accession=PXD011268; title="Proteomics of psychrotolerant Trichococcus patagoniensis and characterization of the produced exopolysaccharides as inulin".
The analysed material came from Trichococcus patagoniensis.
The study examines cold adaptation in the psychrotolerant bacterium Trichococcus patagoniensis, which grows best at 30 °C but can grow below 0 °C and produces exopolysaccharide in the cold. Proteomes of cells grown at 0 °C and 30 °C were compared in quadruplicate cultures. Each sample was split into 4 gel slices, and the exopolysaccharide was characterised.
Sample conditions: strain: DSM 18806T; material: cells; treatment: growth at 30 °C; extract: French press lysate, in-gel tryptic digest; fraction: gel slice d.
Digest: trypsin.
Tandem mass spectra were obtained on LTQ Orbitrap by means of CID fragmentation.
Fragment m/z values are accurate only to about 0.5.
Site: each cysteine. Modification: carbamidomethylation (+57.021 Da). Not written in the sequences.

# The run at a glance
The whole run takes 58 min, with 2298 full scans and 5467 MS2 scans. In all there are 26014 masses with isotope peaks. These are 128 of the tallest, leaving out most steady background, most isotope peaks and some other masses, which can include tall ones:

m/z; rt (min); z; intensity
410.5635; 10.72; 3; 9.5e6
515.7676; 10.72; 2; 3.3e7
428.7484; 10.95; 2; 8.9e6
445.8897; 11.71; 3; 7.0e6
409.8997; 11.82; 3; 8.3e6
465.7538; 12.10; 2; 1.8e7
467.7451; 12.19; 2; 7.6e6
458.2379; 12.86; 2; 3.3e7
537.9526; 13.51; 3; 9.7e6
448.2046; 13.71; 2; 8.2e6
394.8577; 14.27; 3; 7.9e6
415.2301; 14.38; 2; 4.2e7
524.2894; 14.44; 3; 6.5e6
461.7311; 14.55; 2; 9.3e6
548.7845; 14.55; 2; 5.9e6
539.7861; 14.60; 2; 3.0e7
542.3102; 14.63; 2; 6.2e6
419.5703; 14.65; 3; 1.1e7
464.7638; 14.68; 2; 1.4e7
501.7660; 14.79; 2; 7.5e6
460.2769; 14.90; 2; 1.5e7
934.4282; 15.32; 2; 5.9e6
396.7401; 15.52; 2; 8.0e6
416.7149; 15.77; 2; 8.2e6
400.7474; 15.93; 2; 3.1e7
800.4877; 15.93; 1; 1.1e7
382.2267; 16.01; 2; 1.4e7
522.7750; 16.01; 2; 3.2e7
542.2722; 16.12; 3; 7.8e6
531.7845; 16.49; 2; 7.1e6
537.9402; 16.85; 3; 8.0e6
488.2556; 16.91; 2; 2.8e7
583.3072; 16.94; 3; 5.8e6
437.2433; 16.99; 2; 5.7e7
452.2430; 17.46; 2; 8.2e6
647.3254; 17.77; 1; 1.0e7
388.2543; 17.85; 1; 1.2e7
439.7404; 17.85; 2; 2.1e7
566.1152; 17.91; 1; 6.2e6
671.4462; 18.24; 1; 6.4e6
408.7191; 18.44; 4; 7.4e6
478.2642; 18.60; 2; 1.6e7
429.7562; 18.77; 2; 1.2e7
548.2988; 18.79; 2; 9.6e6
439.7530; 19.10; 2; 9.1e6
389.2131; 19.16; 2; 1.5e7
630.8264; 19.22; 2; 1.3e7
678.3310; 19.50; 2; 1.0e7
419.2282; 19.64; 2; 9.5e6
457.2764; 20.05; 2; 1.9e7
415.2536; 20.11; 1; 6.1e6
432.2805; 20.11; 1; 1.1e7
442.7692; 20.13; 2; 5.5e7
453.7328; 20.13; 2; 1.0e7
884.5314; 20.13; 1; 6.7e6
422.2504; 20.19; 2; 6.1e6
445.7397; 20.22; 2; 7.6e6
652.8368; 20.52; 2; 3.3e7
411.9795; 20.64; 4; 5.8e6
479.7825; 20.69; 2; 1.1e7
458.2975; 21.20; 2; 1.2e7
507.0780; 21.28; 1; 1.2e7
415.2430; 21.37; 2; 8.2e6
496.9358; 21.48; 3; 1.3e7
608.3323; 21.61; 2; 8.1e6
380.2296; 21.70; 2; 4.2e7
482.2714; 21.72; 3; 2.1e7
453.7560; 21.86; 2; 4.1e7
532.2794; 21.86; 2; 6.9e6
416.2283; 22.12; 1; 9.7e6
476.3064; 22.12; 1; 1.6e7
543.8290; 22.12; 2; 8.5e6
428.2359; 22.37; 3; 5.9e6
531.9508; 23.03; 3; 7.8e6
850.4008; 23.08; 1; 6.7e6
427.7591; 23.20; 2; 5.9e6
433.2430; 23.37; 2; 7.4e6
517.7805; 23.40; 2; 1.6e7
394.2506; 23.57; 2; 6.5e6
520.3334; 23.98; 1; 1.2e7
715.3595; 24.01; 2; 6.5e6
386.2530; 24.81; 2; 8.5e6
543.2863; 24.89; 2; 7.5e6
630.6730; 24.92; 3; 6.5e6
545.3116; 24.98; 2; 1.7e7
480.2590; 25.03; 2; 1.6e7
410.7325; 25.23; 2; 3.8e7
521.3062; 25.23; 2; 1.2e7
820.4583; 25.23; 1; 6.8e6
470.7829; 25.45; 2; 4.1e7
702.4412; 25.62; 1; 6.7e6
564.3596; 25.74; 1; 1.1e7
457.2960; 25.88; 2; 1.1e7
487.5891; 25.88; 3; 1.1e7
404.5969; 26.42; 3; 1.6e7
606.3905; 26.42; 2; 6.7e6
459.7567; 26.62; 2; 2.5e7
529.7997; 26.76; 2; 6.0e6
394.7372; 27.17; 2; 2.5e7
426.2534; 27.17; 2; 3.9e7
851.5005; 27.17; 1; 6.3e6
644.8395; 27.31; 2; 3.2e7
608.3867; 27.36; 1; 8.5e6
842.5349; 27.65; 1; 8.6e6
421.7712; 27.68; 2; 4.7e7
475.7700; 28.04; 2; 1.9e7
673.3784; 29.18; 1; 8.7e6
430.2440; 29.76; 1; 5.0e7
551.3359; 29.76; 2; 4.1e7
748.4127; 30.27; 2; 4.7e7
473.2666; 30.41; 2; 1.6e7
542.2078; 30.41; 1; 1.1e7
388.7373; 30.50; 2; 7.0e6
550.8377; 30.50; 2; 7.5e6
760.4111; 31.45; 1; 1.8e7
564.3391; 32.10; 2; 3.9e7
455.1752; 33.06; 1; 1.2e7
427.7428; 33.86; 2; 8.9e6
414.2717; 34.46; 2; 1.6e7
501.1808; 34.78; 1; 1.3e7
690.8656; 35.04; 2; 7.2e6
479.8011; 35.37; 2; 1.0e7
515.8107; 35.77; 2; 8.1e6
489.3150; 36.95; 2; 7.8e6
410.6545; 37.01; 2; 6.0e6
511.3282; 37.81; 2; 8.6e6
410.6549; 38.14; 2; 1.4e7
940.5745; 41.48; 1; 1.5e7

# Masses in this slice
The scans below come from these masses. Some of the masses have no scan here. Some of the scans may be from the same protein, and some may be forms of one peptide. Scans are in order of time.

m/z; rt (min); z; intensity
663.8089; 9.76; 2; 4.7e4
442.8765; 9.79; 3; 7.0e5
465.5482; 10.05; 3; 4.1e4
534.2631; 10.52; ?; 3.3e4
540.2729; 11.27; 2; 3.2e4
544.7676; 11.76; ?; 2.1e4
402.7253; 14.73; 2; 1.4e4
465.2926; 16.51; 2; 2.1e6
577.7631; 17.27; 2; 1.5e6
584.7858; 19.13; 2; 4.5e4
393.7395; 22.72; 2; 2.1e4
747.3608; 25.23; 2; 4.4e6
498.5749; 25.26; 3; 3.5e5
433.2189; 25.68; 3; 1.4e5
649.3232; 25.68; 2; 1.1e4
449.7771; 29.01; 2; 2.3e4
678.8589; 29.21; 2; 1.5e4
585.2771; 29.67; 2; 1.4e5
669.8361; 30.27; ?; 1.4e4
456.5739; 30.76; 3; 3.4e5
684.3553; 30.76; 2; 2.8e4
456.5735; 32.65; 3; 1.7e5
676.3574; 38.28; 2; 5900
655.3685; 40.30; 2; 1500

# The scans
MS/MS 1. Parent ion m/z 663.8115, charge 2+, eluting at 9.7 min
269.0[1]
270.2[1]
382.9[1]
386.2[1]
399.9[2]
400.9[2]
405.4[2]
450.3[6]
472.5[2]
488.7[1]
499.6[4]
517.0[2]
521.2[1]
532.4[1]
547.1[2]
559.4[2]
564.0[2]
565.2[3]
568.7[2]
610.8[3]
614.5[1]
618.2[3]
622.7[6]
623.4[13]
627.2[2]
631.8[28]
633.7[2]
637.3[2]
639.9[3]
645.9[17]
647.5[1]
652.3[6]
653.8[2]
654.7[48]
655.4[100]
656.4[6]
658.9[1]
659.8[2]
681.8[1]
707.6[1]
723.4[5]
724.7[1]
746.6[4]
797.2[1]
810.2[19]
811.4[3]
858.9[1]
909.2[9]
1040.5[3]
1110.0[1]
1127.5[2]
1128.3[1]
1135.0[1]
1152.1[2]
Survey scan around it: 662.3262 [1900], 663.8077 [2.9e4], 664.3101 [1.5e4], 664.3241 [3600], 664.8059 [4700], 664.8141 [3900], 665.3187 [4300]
Rank 1: QASMVSASDM[+15.9949]KR 0.99
From: Large ribosomal subunit protein bL35 (rpmI, A0A2T5IR04)
Ions assigned:
* 450.3 = y3
* 565.2 = y4
* 652.3 = y5
* 723.4 = y6
* 810.2 = y7
* 909.2 = y8
* 1040.5 = y9
* 1127.5 = y10
* 654.7 = precursor-H2O++
* 811.4 = y7 iso1

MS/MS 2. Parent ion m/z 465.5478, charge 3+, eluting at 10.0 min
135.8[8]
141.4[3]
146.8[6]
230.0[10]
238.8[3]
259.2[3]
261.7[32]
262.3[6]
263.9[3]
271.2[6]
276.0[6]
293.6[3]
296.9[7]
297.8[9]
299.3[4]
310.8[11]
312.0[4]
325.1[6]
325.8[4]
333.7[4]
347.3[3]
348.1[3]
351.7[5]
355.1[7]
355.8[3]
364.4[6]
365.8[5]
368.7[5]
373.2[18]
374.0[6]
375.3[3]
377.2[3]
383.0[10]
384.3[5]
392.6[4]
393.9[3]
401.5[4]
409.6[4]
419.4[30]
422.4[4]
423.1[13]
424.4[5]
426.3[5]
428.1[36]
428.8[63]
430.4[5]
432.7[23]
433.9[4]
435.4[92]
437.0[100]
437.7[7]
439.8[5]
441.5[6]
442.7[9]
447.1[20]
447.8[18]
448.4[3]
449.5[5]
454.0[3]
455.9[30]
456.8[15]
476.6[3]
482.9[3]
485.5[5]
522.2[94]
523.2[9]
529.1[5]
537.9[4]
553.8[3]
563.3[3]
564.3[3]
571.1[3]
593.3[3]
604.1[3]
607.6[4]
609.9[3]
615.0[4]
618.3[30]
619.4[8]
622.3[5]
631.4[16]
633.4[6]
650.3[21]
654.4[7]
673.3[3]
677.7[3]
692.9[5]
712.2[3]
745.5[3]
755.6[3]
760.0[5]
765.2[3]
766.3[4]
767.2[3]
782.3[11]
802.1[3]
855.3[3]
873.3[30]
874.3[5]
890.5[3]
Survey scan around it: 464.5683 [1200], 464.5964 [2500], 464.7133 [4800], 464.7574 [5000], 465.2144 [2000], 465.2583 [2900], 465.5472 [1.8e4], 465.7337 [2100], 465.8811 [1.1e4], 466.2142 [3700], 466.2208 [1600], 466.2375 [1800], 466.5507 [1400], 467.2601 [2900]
Rank 1: SERNEEGAPSYR 0.95
From: Cell division protein SepF (sepF, A0A2T5IR44)
Ions assigned:
* 522.2 = y4
* 261.7 = y4++
* 593.3 = y5
* 650.3 = y6
* 873.3 = b8
* 428.1 = b8-H2O++
* 373.2 = b3 or b6++
* 437.0 = b8++ or y11+++
* 523.2 = y4 iso1
* 874.3 = b8 iso1

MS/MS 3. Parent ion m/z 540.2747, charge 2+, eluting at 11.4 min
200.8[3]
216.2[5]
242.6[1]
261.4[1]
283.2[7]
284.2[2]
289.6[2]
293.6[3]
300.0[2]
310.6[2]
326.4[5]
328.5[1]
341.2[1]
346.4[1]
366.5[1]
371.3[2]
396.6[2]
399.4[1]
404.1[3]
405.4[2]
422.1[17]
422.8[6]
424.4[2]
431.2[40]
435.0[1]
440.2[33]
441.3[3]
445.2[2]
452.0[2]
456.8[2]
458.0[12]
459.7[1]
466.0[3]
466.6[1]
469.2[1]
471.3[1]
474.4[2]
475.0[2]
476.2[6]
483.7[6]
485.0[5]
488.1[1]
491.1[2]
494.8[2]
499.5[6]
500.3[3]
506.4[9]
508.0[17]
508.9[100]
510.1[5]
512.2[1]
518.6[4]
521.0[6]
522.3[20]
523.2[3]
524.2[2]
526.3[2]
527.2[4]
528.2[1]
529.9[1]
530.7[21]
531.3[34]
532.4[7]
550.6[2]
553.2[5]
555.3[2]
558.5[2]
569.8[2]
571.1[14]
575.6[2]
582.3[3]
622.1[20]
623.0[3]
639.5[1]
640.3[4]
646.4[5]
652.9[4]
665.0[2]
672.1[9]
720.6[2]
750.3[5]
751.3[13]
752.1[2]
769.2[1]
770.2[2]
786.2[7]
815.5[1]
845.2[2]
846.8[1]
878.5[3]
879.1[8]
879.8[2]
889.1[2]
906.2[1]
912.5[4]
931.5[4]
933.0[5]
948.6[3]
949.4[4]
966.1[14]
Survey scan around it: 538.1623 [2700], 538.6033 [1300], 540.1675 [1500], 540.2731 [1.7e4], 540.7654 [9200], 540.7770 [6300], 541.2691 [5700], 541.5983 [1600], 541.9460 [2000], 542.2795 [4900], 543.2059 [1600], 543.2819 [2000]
Rank 1: ISQQ[+0.9840]LSQM[+15.9949]K 0.50; else ISQ[+0.9840]QLSQM[+15.9949]K 0.45
Positional isomers that this scan does not fully resolve.
From: Large ribosomal subunit protein bL35 (rpmI, A0A2T5IR04)
Ions assigned (first sequence):
* 422.1 = y3
* 508.9 = y4
* 622.1 = y5
* 751.3 = y6
* 440.2 = y7++
* 966.1 = y8
* 458.0 = b4
* 571.1 = b5
* 786.2 = b7
* 431.2 = y7-H2O++
* 531.3 = precursor-H2O++
* 510.1 = y4 iso1
* 623.0 = y5 iso1
* 752.1 = y6 iso1

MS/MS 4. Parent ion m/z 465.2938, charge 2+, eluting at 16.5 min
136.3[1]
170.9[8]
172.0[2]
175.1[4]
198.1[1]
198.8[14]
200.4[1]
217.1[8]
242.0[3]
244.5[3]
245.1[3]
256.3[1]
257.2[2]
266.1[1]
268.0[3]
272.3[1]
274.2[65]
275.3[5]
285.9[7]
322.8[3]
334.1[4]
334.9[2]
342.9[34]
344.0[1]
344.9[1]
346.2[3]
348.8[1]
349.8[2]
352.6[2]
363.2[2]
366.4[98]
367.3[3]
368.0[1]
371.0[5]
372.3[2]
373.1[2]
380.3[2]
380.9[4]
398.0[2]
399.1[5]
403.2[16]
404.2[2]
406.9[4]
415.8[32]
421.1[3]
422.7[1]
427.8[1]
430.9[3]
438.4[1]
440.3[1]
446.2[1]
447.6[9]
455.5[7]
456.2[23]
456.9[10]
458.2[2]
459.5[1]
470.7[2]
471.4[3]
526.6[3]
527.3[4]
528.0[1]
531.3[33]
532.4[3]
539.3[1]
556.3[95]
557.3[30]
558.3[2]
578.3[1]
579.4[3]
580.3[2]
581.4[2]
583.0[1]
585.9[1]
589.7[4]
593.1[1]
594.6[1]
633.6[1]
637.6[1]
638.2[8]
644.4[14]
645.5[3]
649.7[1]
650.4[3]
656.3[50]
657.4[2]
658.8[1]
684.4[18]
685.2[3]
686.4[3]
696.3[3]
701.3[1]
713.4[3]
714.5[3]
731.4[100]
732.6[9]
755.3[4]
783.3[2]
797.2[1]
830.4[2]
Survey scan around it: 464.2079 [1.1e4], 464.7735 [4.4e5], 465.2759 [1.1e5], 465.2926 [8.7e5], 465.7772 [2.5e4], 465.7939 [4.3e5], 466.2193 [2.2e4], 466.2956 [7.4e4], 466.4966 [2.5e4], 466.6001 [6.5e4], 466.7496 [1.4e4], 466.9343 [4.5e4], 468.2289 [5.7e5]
Rank 1: VVSLKEVR 0.99
From: Translation initiation factor IF-3 (infC, A0A2T5IQY1)
Ions assigned:
* 175.1 = y1
* 274.2 = y2
* 403.2 = y3
* 531.3 = y4
* 644.4 = y5
* 731.4 = y6
* 366.4 = y6++
* 830.4 = y7
* 415.8 = y7++
* 527.3 = b5
* 656.3 = b6
* 713.4 = y6-H2O
* 638.2 = b6-H2O
* 456.2 = precursor-H2O++
* 404.2 = y3 iso1
* 532.4 = y4 iso1
* 645.5 = y5 iso1
* 657.4 = b6 iso1
* 732.6 = y6 iso1

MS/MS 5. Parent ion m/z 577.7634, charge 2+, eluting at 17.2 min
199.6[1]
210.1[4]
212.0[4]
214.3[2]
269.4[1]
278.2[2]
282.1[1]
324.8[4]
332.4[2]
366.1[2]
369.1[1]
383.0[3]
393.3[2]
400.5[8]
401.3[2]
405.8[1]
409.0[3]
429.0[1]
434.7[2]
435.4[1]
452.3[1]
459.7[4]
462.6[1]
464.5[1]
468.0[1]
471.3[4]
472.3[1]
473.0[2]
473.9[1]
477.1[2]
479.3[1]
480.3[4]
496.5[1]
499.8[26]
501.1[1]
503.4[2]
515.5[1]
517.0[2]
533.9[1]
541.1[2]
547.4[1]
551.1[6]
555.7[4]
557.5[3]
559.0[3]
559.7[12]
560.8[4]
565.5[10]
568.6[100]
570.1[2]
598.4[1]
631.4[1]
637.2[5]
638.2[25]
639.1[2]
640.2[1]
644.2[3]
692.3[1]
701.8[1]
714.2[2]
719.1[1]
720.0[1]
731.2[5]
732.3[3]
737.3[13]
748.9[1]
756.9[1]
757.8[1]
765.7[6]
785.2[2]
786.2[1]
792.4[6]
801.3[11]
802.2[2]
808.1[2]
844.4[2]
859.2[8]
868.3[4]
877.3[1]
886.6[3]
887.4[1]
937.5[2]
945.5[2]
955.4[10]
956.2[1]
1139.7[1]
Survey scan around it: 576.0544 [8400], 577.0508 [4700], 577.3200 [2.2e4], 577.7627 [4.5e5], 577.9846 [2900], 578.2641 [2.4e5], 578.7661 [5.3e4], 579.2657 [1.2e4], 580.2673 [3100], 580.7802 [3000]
Compared with scan 1, the neutral mass is about 172.10 Da lighter. Shifted by that mass: that scan's y6 to 551.1 (y5 here), y7 to 638.2 (y6 here), y8 to 737.3 (y7 here), y9 to 868.3 (y8 here), y10 to 955.4 (y9 here).
Rank 1: QASMVSASDMK 0.99
From: Large ribosomal subunit protein bL35 (rpmI, A0A2T5IR04)
Ions assigned:
* 551.1 = y5
* 638.2 = y6
* 737.3 = y7
* 868.3 = y8
* 955.4 = y9
* 568.6 = precursor-H2O++
* 639.1 = y6 iso1
* 956.2 = y9 iso1

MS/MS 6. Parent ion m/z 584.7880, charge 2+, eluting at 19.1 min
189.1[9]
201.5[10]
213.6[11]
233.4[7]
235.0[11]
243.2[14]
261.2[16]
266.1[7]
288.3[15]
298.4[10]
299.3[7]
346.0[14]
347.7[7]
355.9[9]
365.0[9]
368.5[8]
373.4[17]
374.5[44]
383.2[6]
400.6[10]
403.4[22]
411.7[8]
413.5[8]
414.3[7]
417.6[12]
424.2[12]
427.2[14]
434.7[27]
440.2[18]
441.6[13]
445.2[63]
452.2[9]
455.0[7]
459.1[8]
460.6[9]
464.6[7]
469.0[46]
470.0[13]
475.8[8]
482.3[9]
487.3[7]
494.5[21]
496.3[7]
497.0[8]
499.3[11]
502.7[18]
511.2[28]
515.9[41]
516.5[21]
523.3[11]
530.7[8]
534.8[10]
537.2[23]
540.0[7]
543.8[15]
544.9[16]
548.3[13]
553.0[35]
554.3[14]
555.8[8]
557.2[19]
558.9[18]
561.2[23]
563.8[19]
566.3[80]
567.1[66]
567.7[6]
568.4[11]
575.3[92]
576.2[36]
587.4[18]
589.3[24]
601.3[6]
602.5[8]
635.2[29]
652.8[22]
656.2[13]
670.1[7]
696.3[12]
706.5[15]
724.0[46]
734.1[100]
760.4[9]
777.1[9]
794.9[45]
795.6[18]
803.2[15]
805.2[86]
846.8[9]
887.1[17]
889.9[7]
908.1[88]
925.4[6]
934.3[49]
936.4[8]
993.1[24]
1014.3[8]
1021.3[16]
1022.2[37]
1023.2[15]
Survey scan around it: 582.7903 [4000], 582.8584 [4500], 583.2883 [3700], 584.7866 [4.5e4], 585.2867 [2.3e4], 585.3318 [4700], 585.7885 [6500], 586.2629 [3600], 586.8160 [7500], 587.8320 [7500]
Rank 1: FSEAM[+15.9949]AAALNK 0.99
From: Flavodoxin (C8U37_1022, A0A2T5IQ10)
Ions assigned:
* 445.2 = y4
* 515.9 = y5
* 734.1 = y7
* 805.2 = y8
* 934.3 = y9
* 1021.3 = y10
* 511.2 = y10++
* 235.0 = b2
* 652.8 = b6
* 724.0 = b7
* 794.9 = b8
* 908.1 = b9
* 1022.2 = b10
* 355.9 = y3-H2O
* 346.0 = b3-H2O
* 777.1 = b8-H2O
* 575.3 = precursor-H2O++
* 1023.2 = b10 iso1

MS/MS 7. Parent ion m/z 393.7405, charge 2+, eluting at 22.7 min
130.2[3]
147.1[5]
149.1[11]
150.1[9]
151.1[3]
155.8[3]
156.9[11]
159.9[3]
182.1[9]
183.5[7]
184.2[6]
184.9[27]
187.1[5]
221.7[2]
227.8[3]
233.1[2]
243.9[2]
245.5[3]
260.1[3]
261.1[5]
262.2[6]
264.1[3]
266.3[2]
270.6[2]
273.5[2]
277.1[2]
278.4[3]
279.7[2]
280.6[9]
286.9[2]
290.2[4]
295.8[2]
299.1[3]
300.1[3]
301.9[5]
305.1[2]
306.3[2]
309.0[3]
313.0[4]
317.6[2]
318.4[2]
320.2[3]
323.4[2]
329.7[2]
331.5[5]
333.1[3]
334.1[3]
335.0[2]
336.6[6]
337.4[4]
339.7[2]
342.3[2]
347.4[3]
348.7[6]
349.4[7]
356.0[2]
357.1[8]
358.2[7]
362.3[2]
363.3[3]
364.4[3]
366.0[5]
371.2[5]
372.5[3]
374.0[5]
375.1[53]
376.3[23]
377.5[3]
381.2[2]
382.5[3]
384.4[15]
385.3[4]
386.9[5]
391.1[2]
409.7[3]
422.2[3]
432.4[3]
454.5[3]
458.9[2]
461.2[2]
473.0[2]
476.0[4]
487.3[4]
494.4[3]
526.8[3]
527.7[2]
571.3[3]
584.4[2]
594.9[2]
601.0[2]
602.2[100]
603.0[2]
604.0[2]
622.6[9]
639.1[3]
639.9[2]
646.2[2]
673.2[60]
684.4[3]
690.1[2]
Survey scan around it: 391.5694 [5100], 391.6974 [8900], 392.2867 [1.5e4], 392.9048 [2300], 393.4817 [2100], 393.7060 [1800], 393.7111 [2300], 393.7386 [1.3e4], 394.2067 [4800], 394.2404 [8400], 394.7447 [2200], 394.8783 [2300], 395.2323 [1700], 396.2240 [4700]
Rank 1: IADNLLK 0.70
From: Cell division protein SepF (sepF, A0A2T5IR44), if the peptide is right
Ions assigned:
* 147.1 = y1
* 260.1 = y2
* 487.3 = y4
* 602.2 = y5
* 673.2 = y6
* 184.9 = b2
* 156.9 = a2
* 384.4 = precursor-H2O++
* 603.0 = y5 iso1

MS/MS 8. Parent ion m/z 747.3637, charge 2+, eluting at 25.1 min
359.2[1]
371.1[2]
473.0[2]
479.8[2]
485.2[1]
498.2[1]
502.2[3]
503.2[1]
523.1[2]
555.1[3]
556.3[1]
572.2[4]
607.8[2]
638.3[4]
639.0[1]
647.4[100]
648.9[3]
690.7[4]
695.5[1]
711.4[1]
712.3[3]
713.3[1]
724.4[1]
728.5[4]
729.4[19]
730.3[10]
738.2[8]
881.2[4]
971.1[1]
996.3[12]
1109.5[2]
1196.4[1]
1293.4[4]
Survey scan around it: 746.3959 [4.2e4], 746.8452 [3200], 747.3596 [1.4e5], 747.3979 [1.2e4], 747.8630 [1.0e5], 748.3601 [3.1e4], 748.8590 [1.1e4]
Rank 1: LSPSIDENDFQTK 0.99
From: Translation initiation factor IF-3 (infC, A0A2T5IQY1)
Ions assigned:
* 523.1 = y4
* 638.3 = y5
* 881.2 = y7
* 996.3 = y8
* 555.1 = y9++
* 1293.4 = y11
* 647.4 = y11++
* 690.7 = y12++
* 738.2 = precursor-H2O++

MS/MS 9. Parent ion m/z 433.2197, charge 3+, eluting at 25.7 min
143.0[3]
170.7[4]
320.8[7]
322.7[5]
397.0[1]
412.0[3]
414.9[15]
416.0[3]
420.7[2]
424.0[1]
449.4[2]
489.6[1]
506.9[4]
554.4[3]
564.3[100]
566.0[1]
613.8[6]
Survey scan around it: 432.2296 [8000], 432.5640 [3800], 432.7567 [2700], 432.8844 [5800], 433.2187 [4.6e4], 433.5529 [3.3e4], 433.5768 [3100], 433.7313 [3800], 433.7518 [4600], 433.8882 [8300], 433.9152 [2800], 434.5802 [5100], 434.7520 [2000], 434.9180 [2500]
Rank 1: AVDDFEAQFKK 0.90
From: Flavodoxin (C8U37_1022, A0A2T5IQ10)
Ions assigned:
* 506.9 = y8++
* 564.3 = y9++
* 613.8 = y10++

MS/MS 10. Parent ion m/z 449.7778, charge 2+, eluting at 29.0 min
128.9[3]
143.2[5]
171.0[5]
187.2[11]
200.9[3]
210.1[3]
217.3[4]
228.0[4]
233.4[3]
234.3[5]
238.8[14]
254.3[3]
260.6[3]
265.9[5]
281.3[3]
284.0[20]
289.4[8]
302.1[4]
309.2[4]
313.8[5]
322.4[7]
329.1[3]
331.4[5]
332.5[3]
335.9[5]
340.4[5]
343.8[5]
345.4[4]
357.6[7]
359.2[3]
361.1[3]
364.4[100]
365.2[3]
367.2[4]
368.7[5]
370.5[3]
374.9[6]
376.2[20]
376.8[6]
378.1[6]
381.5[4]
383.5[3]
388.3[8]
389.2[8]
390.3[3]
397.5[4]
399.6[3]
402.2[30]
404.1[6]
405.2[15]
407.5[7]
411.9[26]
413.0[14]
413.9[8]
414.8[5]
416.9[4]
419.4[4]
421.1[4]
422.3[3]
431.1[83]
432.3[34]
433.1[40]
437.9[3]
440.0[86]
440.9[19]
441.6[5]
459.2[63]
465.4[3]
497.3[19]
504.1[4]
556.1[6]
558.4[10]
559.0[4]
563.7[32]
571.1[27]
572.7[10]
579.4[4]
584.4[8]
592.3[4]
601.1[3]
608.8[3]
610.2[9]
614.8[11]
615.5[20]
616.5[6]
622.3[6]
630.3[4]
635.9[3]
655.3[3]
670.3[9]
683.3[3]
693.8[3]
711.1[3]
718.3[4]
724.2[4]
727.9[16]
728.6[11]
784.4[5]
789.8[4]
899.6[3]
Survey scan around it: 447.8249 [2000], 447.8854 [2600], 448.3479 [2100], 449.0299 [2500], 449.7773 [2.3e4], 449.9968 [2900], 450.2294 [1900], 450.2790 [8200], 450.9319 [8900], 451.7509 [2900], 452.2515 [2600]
Rank 1: GILGVGINR 0.99
From: Phosphoglucomutase (C8U37_106131, A0A2T5IMG8)
Ions assigned:
* 402.2 = y3
* 459.2 = y4
* 558.4 = y5
* 615.5 = y6
* 728.6 = y7
* 364.4 = y7++
* 171.0 = b2
* 284.0 = b3
* 497.3 = b6
* 610.2 = b7
* 592.3 = b7-H2O
* 143.2 = a2
* 616.5 = y6 iso1

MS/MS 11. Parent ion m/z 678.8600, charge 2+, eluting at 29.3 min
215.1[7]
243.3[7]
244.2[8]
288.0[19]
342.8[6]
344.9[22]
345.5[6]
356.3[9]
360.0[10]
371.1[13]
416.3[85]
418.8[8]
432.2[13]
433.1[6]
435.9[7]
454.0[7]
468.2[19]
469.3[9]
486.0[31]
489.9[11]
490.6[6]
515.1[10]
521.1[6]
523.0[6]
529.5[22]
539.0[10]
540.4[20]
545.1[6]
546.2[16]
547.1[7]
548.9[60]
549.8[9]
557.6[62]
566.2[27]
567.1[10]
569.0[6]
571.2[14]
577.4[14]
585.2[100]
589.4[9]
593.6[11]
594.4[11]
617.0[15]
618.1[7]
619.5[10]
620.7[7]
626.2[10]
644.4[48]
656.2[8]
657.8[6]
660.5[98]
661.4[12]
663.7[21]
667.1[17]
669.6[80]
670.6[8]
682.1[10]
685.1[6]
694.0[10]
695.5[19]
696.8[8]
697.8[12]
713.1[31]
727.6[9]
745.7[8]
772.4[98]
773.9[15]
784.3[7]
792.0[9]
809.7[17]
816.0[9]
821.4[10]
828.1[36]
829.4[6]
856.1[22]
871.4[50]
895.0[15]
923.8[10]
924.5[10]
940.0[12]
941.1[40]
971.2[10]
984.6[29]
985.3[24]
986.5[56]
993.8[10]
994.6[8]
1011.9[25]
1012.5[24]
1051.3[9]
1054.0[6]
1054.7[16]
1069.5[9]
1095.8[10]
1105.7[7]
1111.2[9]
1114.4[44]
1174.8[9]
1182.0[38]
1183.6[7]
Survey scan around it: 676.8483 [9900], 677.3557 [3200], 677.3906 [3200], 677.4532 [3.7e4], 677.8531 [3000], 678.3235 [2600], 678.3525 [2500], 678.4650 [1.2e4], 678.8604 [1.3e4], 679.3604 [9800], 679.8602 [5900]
Rank 1: LEQDVQDIAGLR 0.99
From: Putative GTP pyrophosphokinase (C8U37_10178, A0A2T5IQZ2)
Ions assigned:
* 288.0 = y2
* 416.3 = y4
* 644.4 = y6
* 772.4 = y7
* 871.4 = y8
* 986.5 = y9
* 1114.4 = y10
* 557.6 = y10++
* 371.1 = b3
* 486.0 = b4
* 585.2 = b5
* 713.1 = b6
* 828.1 = b7
* 941.1 = b8
* 1012.5 = b9
* 1069.5 = b10
* 626.2 = y6-H2O
* 468.2 = b4-H2O
* 215.1 = a2
* 669.6 = precursor-H2O++

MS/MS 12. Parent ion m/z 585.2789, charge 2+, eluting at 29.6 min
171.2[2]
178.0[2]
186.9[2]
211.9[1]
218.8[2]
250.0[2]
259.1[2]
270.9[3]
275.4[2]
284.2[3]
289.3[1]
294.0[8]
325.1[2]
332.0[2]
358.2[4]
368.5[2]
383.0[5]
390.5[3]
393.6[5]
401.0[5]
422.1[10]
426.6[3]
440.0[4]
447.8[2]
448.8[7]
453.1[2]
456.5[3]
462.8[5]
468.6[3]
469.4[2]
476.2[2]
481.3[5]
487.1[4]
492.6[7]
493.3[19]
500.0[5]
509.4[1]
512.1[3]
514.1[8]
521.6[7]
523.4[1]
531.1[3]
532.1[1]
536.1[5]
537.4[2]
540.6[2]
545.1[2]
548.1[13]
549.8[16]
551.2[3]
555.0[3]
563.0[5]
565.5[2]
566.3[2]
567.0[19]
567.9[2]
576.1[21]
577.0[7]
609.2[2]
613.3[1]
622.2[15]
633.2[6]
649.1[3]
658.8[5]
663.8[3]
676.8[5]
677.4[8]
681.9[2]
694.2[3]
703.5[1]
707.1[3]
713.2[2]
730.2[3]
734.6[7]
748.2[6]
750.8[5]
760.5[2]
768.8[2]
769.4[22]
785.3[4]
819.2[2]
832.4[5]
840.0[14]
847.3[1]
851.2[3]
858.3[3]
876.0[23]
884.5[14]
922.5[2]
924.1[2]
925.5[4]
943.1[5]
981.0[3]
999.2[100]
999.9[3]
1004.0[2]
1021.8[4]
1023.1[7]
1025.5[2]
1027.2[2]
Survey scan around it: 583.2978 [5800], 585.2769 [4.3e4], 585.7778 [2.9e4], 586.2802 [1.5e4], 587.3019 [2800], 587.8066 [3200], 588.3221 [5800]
Rank 1: AVDDFEAQFK 0.99
From: Flavodoxin (C8U37_1022, A0A2T5IQ10)
Ions assigned:
* 294.0 = y2
* 422.1 = y3
* 493.3 = y4
* 622.2 = y5
* 769.4 = y6
* 884.5 = y7
* 999.2 = y8
* 549.8 = y9++
* 401.0 = b4
* 548.1 = b5
* 748.2 = b7
* 876.0 = b8
* 383.0 = b4-H2O
* 730.2 = b7-H2O
* 858.3 = b8-H2O
* 576.1 = precursor-H2O++

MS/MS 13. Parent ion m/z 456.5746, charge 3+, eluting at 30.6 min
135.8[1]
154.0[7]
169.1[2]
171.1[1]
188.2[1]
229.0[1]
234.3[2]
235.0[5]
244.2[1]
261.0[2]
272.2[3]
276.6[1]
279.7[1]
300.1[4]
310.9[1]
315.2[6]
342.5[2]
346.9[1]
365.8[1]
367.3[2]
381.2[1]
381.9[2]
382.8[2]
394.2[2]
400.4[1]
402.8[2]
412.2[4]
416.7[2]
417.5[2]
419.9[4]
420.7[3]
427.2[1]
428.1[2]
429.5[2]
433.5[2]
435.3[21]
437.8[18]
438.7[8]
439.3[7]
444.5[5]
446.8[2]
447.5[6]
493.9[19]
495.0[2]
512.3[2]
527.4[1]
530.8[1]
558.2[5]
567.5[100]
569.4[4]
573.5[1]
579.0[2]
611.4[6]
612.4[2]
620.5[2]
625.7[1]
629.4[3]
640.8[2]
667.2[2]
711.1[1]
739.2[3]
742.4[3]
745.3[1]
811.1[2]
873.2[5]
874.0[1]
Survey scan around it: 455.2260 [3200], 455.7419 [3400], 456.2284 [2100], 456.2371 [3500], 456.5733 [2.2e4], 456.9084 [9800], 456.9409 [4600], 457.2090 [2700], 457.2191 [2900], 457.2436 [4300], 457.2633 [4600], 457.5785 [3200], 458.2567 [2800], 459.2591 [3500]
Rank 1: SM[+15.9949]FLMLAPKADK 0.99
From: Translation initiation factor IF-3 (infC, A0A2T5IQY1)
Ions assigned:
* 558.2 = y5
* 629.4 = y6
* 742.4 = y7
* 493.9 = y9++
* 567.5 = y10++
* 640.8 = y11++
* 235.0 = b2
* 739.2 = b6

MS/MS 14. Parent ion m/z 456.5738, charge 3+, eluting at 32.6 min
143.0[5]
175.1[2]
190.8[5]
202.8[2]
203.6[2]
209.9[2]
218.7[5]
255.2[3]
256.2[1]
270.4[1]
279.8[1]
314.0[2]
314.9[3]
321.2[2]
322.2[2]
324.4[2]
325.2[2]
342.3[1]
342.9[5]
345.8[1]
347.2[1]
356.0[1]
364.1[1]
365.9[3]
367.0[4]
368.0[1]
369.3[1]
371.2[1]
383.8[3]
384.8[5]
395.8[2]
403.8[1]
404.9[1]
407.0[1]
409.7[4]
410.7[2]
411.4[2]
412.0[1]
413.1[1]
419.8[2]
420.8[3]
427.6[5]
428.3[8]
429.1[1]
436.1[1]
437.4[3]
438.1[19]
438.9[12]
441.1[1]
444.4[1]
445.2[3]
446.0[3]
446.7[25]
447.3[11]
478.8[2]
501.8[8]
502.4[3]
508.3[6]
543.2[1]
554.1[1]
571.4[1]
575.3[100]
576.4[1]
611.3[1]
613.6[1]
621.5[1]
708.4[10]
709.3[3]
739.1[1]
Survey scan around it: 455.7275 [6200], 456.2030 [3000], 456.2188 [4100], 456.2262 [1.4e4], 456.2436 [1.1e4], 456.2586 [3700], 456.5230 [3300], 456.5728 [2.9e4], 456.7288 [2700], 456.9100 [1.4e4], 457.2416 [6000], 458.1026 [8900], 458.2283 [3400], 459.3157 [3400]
Rank 1: SMFLM[+15.9949]LAPKADK 0.98
From: Translation initiation factor IF-3 (infC, A0A2T5IQY1)
Ions assigned:
* 501.8 = y9++
* 575.3 = y10++

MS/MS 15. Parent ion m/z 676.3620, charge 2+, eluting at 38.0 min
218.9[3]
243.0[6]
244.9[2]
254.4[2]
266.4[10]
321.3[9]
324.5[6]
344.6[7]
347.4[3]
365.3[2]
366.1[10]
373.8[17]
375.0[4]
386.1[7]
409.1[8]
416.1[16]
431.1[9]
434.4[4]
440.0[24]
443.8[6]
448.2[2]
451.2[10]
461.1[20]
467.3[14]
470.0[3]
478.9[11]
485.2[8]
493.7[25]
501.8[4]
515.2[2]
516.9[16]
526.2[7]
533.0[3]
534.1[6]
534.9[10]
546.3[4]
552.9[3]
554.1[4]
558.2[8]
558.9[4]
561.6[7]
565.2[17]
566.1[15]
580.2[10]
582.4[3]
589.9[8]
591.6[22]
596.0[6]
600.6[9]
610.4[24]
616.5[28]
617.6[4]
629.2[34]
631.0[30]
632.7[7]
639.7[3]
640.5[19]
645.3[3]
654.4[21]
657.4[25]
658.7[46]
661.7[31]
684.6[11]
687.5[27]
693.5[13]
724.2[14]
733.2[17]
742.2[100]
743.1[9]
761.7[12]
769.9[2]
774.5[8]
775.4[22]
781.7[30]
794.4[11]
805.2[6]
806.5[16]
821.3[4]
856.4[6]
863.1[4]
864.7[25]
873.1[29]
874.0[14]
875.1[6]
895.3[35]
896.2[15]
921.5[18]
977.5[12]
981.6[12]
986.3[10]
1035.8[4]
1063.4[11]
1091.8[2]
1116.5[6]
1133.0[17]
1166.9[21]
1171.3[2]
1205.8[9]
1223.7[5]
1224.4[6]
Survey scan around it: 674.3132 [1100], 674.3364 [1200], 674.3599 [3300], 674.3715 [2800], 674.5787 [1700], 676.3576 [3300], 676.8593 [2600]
Compared with scan 13, the neutral mass is about 15.99 Da lighter. Shared peaks include scan 13's y5, y6, y7 and y9++. Shifted by that mass, divided by the ion's charge: scan 13's b2 to 218.9, y11++ to 632.7.
Rank 1: SMFLMLAPKADK 0.99
From: Translation initiation factor IF-3 (infC, A0A2T5IQY1)
Ions assigned:
* 558.2 = y5
* 629.2 = y6
* 742.2 = y7
* 986.3 = y9
* 493.7 = y9++
* 632.7 = y11++
* 218.9 = b2
* 366.1 = b3
* 478.9 = b4
* 610.4 = b5
* 794.4 = b7
* 244.9 = y2-NH3
* 856.4 = y8-NH3
* 1116.5 = y10-NH3
* 451.2 = a4
* 461.1 = y4 or b4-H2O
* 873.1 = y8 or b8-H2O
* 743.1 = y7 iso1

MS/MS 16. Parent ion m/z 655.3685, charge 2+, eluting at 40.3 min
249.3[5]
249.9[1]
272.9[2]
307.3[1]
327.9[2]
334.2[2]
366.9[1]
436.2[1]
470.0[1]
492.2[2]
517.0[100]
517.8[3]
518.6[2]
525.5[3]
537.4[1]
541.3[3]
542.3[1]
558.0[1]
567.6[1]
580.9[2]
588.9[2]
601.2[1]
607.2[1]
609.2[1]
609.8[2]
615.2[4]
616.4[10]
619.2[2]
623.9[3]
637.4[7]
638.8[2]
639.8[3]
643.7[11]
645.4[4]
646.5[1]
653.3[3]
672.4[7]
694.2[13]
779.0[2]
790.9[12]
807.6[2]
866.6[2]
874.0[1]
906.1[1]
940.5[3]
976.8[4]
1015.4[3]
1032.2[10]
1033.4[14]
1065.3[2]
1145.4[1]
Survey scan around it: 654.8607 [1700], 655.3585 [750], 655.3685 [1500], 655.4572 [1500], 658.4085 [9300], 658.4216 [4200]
Rank 1: not identified

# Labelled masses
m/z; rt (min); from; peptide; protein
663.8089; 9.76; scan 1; QASMVSASDM[+15.9949]KR; rpmI
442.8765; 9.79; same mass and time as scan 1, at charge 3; QASMVSASDM[+15.9949]KR; rpmI
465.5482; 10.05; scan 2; SERNEEGAPSYR; sepF
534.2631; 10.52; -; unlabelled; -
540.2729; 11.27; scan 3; ISQQ[+0.9840]LSQM[+15.9949]K (site uncertain); rpmI
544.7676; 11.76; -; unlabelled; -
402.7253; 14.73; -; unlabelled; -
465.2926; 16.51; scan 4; VVSLKEVR; infC
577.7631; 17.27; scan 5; QASMVSASDMK; rpmI
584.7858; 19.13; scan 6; FSEAM[+15.9949]AAALNK; Flavodoxin (A0A2T5IQ10)
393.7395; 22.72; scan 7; IADNLLK (uncertain); sepF, if the peptide is right
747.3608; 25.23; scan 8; LSPSIDENDFQTK; infC
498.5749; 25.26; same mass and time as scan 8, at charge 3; LSPSIDENDFQTK; infC
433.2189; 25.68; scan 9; AVDDFEAQFKK; Flavodoxin (A0A2T5IQ10)
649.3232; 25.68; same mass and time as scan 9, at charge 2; AVDDFEAQFKK; Flavodoxin (A0A2T5IQ10)
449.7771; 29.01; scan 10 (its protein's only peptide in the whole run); GILGVGINR; Phosphoglucomutase (A0A2T5IMG8) (rests on one peptide)
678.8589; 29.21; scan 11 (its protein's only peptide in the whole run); LEQDVQDIAGLR; Putative GTP pyrophosphokinase (A0A2T5IQZ2) (rests on one peptide)
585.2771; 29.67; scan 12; AVDDFEAQFK; Flavodoxin (A0A2T5IQ10)
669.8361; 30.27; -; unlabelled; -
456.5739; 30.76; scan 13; SM[+15.9949]FLMLAPKADK; infC
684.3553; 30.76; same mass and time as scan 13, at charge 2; SM[+15.9949]FLMLAPKADK; infC
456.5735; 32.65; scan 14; SMFLM[+15.9949]LAPKADK; infC
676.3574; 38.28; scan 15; SMFLMLAPKADK; infC
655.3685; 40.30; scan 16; unlabelled; -

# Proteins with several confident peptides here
- Scans 1, 3 and 5: 3 peptides of Large ribosomal subunit protein bL35 (rpmI, A0A2T5IR04). These scans cover residues 46-66 of its 66 residues.
- Scans 4, 8, 13, 14 and 15: 3 peptides of Translation initiation factor IF-3 (infC, A0A2T5IQY1). These scans cover residues 78-98 and 156-167 of its 167 residues.
- Scans 6, 9 and 12: 3 peptides of Flavodoxin (C8U37_1022, A0A2T5IQ10). These scans cover residues 102-112 and 139-149 of its 149 residues.